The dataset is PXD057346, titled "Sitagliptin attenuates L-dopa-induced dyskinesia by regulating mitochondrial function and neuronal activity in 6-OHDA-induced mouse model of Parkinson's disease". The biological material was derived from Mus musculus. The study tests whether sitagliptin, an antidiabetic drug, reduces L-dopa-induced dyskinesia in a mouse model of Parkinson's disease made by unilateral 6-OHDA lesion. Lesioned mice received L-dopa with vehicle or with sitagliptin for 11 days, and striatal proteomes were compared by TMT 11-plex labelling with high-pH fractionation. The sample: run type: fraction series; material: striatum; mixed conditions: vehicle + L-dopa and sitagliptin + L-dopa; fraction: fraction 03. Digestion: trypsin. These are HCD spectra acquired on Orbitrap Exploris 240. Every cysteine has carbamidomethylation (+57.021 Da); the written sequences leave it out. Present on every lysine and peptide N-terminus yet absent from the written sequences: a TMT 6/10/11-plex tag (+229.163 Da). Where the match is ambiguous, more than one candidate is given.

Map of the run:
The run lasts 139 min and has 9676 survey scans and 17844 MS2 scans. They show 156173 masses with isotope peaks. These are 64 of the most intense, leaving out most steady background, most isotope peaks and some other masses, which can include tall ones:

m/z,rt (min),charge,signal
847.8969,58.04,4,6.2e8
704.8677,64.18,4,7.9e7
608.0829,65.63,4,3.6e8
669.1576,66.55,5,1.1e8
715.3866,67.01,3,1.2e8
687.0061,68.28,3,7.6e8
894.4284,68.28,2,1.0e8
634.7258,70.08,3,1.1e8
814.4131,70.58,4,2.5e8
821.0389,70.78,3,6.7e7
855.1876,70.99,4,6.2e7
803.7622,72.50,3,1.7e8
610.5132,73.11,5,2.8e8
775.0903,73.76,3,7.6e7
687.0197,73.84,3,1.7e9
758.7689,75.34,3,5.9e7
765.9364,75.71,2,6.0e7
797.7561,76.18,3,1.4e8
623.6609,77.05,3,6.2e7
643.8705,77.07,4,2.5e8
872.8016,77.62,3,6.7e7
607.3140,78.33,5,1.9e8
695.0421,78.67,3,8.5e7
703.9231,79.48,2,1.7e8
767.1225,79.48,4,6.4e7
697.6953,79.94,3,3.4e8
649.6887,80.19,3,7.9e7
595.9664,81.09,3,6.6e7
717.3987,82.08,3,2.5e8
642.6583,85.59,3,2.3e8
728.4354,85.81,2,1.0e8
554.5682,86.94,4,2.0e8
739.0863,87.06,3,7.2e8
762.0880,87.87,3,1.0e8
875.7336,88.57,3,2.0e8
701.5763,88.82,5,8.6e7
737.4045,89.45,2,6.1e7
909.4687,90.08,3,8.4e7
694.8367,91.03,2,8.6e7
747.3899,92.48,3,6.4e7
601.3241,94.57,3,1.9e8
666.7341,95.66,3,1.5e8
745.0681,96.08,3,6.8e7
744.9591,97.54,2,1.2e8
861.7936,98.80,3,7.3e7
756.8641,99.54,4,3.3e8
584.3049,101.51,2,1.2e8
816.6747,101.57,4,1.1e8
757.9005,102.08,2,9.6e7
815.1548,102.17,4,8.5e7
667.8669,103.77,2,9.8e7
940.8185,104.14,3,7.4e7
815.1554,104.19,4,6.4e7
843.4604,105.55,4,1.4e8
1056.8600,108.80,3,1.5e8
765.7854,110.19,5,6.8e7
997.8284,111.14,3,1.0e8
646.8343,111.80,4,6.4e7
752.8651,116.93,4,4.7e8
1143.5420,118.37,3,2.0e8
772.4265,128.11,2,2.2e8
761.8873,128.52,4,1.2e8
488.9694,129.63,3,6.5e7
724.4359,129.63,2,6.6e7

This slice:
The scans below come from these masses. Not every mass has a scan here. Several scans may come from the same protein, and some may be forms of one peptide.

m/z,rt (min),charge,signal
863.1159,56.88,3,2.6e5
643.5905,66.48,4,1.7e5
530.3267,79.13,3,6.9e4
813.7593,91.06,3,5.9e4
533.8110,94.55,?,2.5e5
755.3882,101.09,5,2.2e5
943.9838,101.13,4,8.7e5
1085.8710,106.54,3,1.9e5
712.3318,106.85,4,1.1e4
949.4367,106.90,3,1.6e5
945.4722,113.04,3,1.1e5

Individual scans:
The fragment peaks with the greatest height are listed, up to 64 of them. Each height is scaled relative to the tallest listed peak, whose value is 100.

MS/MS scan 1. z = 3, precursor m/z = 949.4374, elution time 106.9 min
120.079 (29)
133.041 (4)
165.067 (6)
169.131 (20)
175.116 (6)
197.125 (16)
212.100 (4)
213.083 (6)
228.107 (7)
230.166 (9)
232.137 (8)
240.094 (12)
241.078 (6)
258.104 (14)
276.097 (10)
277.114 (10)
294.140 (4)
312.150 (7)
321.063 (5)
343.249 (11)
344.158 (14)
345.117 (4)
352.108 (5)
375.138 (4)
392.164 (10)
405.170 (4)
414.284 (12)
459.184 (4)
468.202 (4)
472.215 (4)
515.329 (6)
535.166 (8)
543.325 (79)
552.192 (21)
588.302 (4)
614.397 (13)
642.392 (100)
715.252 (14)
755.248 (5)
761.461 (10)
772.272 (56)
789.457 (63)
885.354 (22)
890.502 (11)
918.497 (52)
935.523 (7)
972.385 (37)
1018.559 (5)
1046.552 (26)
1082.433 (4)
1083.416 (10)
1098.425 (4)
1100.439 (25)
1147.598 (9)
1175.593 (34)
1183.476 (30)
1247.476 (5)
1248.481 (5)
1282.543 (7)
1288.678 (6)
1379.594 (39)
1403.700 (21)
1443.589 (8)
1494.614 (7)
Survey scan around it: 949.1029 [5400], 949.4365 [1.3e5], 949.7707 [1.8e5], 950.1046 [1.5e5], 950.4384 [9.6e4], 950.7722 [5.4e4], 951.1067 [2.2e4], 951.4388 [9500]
Interpreted peaks: [(120.079, "F immonium"), (133.041, "C(cam) immonium"), (169.131, "internal PV-28"), (175.116, "y1"), (197.125, "internal PV"), (213.083, "internal DP"), (230.166, "tag ion"), (232.137, "y2"), (240.094, "internal EQ-18"), (258.104, "internal EQ"), (276.097, "internal M[Oxidation]Q"), (277.114, "internal FE"), (312.150, "internal DPV"), (321.063, "internal CC"), (343.249, "b1"), (344.158, "internal PVM[Oxidation]"), (375.138, "y3-17"), (392.164, "y3"), (405.170, "internal FEQ"), (414.284, "b2"), (459.184, "internal DPVM[Oxidation]"), (472.215, "internal PVM[Oxidation]Q"), (515.329, "a3"), (535.166, "y4-17"), (543.325, "b3"), (552.192, "y4"), (614.397, "a4"), (642.392, "b4"), (715.252, "y5"), (755.248, "y6-17"), (761.461, "a5"), (772.272, "y6"), (789.457, "b5"), (885.354, "y7"), (890.502, "a6"), (918.497, "b6"), (972.385, "y8"), (1018.559, "a7"), (1046.552, "b7"), (1082.433, "y9-18"), (1083.416, "y9-17"), (1100.439, "y9"), (1147.598, "a8"), (1175.593, "b8"), (1183.476, "y10-64"), (1247.476, "y10"), (1248.481, "y10 M+1"), (1282.543, "y11-64"), (1288.678, "b9"), (1379.594, "y12-64"), (1403.700, "b10"), (1443.589, "y12"), (1494.614, "y13-64")]
First choice: LAEVFEQEIDPVM[Oxidation]QSLGYCCGR
Conf.: 99%
Other candidates: none in contention
Source protein: Histone lysine acetyltransferase CREBBP (Crebbp, P45481)

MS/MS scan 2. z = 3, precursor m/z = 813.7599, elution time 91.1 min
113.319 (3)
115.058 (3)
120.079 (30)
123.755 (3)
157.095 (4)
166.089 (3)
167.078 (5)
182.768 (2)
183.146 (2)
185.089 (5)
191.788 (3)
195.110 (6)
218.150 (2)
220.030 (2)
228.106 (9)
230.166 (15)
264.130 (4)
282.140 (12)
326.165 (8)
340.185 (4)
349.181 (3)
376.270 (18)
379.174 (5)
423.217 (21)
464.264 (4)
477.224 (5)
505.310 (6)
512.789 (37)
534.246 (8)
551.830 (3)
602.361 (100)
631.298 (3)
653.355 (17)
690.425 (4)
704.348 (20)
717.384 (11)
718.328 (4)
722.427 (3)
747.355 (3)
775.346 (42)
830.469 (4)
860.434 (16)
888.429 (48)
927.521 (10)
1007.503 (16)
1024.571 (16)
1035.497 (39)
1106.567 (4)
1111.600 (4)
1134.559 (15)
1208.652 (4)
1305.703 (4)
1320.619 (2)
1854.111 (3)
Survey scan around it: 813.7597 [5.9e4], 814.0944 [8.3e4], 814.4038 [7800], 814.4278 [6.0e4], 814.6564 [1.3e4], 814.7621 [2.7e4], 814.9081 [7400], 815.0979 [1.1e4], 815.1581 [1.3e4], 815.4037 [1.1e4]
Interpreted peaks: [(120.079, "F immonium"), (157.095, "internal PS-28"), (167.078, "internal PS-18"), (185.089, "internal PS"), (195.110, "internal PP"), (230.166, "tag ion"), (264.130, "internal PPS-18"), (282.140, "internal PPS"), (326.165, "internal PLD"), (376.270, "y1"), (423.217, "internal PPLD"), (464.264, "y6^2"), (477.224, "b2"), (505.310, "y2"), (512.789, "y7^2"), (534.246, "b3"), (602.361, "y3"), (631.298, "b4"), (653.355, "y10^2"), (717.384, "y4"), (718.328, "b5"), (747.355, "a6"), (775.346, "b6"), (830.469, "y5"), (860.434, "a7"), (888.429, "b7"), (927.521, "y6"), (1007.503, "a8"), (1024.571, "y7"), (1035.497, "b8"), (1106.567, "a9"), (1111.600, "y8"), (1134.559, "b9"), (1208.652, "y9"), (1305.703, "y10")]
First choice: SCGPSGLFVPPSPPLDPEK
Conf.: 99%
Other candidates: none in contention
Source protein: NAD-dependent protein lipoamidase sirtuin-4, mitochondrial (Sirt4, Q8R216)

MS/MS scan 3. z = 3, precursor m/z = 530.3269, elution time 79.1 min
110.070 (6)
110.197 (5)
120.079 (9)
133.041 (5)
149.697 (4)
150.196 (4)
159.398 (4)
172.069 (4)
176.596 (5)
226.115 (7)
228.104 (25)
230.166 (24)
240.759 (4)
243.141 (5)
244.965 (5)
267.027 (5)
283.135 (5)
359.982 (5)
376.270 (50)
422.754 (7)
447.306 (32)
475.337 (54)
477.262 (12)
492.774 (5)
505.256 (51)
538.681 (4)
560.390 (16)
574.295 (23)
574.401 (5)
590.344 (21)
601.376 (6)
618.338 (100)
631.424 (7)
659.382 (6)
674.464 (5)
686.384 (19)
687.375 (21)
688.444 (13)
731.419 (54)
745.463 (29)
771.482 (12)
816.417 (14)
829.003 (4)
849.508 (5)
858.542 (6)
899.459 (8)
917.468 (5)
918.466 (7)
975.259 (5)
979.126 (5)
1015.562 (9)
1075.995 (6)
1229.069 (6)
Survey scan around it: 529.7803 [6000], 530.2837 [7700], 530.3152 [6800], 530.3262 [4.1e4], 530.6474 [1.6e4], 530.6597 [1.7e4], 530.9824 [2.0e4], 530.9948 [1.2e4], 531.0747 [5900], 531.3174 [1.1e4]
Interpreted peaks: [(172.069, "internal GGG"), (230.166, "tag ion"), (376.270, "y1"), (475.337, "y2"), (477.262, "a3"), (505.256, "b3"), (574.401, "y3"), (590.344, "a4"), (618.338, "b4"), (631.424, "y4"), (688.444, "y5"), (731.419, "b5"), (745.463, "y6"), (858.542, "y7"), (1015.562, "b9")]
First choice: SGMIILGGGVVK
Conf.: 99%
Other candidates: none in contention
Source protein: Deoxyhypusine synthase (Dhps, Q3TXU5)

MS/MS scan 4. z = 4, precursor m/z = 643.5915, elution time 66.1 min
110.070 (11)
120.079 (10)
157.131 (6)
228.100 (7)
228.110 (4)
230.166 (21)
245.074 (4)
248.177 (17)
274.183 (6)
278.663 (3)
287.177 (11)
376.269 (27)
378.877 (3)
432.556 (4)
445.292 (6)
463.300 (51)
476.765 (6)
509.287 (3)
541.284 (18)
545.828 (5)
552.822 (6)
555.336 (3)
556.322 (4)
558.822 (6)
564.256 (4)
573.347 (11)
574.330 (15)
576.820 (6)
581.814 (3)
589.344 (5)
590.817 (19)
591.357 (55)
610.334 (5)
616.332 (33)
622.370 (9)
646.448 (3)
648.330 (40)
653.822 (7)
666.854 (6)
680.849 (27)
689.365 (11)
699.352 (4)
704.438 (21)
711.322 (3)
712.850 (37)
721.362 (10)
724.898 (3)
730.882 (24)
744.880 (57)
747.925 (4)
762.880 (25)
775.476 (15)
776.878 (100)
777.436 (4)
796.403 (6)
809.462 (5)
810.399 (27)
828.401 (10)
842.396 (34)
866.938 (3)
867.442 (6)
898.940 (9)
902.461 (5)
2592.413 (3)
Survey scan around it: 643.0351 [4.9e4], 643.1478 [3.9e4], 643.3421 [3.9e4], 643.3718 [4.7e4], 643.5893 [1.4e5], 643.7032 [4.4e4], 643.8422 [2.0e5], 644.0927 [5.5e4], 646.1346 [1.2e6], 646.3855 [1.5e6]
Interpreted peaks: [(230.166, "tag ion"), (245.074, "internal DE"), (287.177, "y3-18^2"), (376.269, "y1"), (445.292, "y2-18"), (463.300, "y2"), (476.765, "b4^2"), (541.284, "b5^2"), (573.347, "y3-18"), (574.330, "y8^2"), (581.814, "b6-18^2"), (590.817, "b6^2"), (591.357, "y3"), (648.330, "b7^2"), (704.438, "y4"), (712.850, "b8^2"), (775.476, "y5"), (776.878, "b9^2"), (842.396, "b10^2"), (898.940, "b11^2")]
First choice: M[Oxidation]SMKEVDEQMLAIQSK
Conf.: 75%
Other candidates: MSM[Oxidation]KEVDEQMLAIQSK, 25%
Localization is not certain.
Source protein: Tubulin beta-3 chain (Tubb3, Q9ERD7)

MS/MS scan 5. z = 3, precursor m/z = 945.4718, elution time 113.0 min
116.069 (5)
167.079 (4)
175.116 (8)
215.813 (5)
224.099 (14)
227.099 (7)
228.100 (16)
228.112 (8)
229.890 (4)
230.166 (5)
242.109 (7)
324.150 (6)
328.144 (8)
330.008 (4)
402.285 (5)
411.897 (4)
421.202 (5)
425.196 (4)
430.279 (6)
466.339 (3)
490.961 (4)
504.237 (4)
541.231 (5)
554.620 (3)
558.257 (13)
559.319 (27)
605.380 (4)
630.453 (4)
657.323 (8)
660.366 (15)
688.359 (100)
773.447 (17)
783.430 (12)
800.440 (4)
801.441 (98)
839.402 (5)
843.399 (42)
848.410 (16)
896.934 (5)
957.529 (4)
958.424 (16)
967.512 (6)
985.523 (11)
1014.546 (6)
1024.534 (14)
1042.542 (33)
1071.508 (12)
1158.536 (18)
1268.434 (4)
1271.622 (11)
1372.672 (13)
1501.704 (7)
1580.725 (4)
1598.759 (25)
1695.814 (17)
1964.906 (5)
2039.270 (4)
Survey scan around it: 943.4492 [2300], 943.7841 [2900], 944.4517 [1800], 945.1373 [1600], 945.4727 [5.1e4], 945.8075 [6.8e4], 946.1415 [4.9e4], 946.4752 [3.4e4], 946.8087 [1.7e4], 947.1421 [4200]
Interpreted peaks: [(175.116, "y1"), (224.099, "internal PSG-18"), (227.099, "internal PE"), (230.166, "tag ion"), (242.109, "internal PSG"), (324.150, "internal PPE"), (328.144, "internal PET"), (402.285, "a2"), (421.202, "internal PPPE"), (425.196, "internal PPET"), (430.279, "b2"), (541.231, "y4-17"), (558.257, "y4"), (559.319, "b3"), (657.323, "y5"), (660.366, "a4"), (688.359, "b4"), (773.447, "a5"), (783.430, "b5-18"), (801.441, "b5"), (839.402, "y14-18^2"), (843.399, "y6"), (848.410, "y14^2"), (896.934, "y15^2"), (957.529, "a7"), (958.424, "y7"), (967.512, "b7-18"), (985.523, "b7"), (1014.546, "a8"), (1024.534, "b8-18"), (1042.542, "b8"), (1071.508, "y8"), (1158.536, "y9"), (1271.622, "y10"), (1372.672, "y11"), (1501.704, "y12"), (1598.759, "y13"), (1695.814, "y14")]
First choice: SLEELPSGPPPETLSLDWVYGYR
Conf.: 99%
Other candidates: none in contention
Source protein: Echinoderm microtubule-associated protein-like 3 (Eml3, Q8VC03)

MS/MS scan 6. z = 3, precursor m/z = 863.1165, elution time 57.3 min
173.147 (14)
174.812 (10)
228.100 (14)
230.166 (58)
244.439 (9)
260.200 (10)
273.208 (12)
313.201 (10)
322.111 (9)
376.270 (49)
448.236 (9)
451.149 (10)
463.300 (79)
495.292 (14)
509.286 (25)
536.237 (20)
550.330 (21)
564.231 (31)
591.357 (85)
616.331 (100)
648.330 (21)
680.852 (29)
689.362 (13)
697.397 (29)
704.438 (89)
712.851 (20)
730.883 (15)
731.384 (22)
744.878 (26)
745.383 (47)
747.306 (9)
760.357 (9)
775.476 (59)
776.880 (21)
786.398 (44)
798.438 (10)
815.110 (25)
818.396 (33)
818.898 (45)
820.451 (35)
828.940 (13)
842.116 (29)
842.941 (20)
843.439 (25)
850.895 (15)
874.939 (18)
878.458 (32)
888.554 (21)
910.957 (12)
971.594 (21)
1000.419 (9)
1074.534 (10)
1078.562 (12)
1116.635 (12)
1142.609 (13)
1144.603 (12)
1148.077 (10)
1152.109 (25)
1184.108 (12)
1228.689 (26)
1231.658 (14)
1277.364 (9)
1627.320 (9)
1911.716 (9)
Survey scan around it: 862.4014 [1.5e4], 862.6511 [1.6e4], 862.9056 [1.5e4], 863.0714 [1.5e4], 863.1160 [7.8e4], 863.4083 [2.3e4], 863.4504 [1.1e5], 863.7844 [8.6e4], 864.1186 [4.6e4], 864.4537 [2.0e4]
Interpreted peaks: [(230.166, "tag ion"), (376.270, "y1"), (448.236, "b2"), (463.300, "y2"), (591.357, "y3"), (648.330, "b7^2"), (704.438, "y4"), (712.851, "b8^2"), (745.383, "y11-17^2"), (775.476, "y5"), (776.880, "b9^2"), (888.554, "y6"), (971.594, "y7-64"), (1116.635, "b6-64"), (1228.689, "y9-64"), (1231.658, "b7-64")]
First choice: MSM[Oxidation]KEVDEQM[Oxidation]LAIQSK
Conf.: 90%
Other candidates: M[Oxidation]SMKEVDEQM[Oxidation]LAIQSK, 10%
Localization is not certain.
Source protein: Tubulin beta-3 chain (Tubb3, Q9ERD7)

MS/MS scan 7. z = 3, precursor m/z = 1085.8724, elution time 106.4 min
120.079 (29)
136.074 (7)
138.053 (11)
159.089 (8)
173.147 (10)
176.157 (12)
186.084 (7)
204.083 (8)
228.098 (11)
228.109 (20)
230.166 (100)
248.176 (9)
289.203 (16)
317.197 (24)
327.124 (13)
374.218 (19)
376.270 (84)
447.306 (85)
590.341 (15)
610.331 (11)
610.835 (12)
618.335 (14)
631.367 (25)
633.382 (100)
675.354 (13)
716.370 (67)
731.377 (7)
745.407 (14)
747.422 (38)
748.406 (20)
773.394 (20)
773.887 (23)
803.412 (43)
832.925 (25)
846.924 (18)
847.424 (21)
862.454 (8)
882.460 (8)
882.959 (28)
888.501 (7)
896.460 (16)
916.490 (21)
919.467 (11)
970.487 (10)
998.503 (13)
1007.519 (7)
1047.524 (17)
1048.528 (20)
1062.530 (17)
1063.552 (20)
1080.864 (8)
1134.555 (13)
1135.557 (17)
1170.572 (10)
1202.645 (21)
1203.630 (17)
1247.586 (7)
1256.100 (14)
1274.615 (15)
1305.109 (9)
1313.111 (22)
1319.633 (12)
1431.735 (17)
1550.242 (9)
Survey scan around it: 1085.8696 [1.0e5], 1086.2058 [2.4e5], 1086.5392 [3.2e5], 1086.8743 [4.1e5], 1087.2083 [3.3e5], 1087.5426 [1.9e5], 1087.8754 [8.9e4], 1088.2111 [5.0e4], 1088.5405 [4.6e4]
Interpreted peaks: [(120.079, "F immonium"), (159.089, "W immonium"), (186.084, "internal GAG"), (230.166, "tag ion"), (289.203, "a1"), (317.197, "b1"), (327.124, "internal PDN"), (374.218, "b2"), (376.270, "y1"), (447.306, "y2"), (633.382, "y3"), (747.422, "y4"), (862.454, "y5"), (919.467, "y6"), (1047.524, "y8"), (1048.528, "y8 M+1"), (1134.555, "y9"), (1135.557, "y9 M+1"), (1202.645, "b9"), (1319.633, "y11")]
First choice: SGAFGHLFRPDNFIFGQSGAGN[Deamidated]NWAK via the M+1 peak
Conf.: 45%
Other candidates: SGAFGHLFRPDN[Deamidated]FIFGQSGAGNN[Deamidated]WAK, 25%; SGAFGHLFRPDN[Deamidated]FIFGQSGAGN[Deamidated]NWAK, 10%
Source protein: Tubulin beta-3 chain (Tubb3, Q9ERD7), if the peptide is right

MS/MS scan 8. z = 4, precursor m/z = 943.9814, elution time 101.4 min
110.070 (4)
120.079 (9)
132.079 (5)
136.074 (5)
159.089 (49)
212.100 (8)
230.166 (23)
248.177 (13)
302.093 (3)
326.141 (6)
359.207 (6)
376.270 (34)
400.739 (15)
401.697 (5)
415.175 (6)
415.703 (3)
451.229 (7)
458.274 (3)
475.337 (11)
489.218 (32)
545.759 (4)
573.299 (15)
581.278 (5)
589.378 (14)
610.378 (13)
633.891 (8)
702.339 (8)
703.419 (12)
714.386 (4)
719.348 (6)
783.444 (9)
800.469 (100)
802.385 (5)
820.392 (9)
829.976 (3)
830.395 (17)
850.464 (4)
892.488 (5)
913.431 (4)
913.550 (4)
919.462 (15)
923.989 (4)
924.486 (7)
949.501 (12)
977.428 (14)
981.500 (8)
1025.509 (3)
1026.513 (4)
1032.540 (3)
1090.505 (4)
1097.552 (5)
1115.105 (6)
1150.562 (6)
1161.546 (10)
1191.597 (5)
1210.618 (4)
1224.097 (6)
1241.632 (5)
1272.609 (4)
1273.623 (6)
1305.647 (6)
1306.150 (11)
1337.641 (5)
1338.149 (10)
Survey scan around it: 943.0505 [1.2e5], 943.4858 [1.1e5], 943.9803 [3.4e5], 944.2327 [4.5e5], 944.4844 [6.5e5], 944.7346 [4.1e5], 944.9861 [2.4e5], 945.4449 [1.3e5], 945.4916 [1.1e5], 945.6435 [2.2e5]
Interpreted peaks: [(120.079, "F immonium"), (136.074, "Y immonium"), (159.089, "W immonium"), (212.100, "internal PN"), (230.166, "tag ion"), (326.141, "internal PNN"), (359.207, "b1"), (376.270, "y1"), (400.739, "y5^2"), (458.274, "b2"), (475.337, "y2"), (573.299, "b3"), (589.378, "y3"), (702.339, "b4"), (703.419, "y4"), (783.444, "y5-17"), (800.469, "y5"), (830.395, "b5"), (913.431, "b6-64"), (913.550, "y6"), (923.989, "b12^2"), (924.486, "b12^2 M+1"), (977.428, "b6"), (981.500, "b13^2"), (1026.513, "b7-64"), (1090.505, "b7"), (1097.552, "b8-64"), (1161.546, "b8"), (1241.632, "y17-17^2"), (1337.641, "b19^2"), (1338.149, "b19^2 M+1")]
First choice: EVDEQM[Oxidation]LAIQSKN[Deamidated]SSYFVEWIPNNVK
Conf.: 85%
Other candidates: EVDEQM[Oxidation]LAIQ[Deamidated]SKNSSYFVEWIPNNVK, 10%
Localization is not certain.
Source protein: Tubulin beta-3 chain (Tubb3, Q9ERD7)

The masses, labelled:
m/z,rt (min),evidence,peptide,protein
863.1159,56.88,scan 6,MSM[Oxidation]KEVDEQM[Oxidation]LAIQSK (site uncertain),Tubb3
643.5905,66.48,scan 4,M[Oxidation]SMKEVDEQMLAIQSK (site uncertain),Tubb3
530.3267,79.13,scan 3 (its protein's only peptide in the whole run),SGMIILGGGVVK,Dhps (rests on one peptide)
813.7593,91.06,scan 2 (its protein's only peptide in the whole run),SCGPSGLFVPPSPPLDPEK,Sirt4 (rests on one peptide)
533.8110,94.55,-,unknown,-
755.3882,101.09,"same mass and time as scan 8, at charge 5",EVDEQM[Oxidation]LAIQSKN[Deamidated]SSYFVEWIPNNVK (site uncertain),Tubb3
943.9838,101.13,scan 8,EVDEQM[Oxidation]LAIQSKN[Deamidated]SSYFVEWIPNNVK (site uncertain),Tubb3
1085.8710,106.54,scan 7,SGAFGHLFRPDNFIFGQSGAGN[Deamidated]NWAK via the M+1 peak (only a guess),"Tubb3, if the peptide is right"
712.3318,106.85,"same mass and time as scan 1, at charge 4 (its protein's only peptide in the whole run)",LAEVFEQEIDPVM[Oxidation]QSLGYCCGR,Crebbp (rests on one peptide)
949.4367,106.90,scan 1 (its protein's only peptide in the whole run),LAEVFEQEIDPVM[Oxidation]QSLGYCCGR,Crebbp (rests on one peptide)
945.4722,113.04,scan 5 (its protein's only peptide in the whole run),SLEELPSGPPPETLSLDWVYGYR,Eml3 (rests on one peptide)

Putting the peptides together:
- Scans 4, 6 and 8: 2 peptides of Tubulin beta-3 chain (Tubb3, Q9ERD7). These scans cover residues 321-350 of its 450 residues. Scan 7 may belong here too.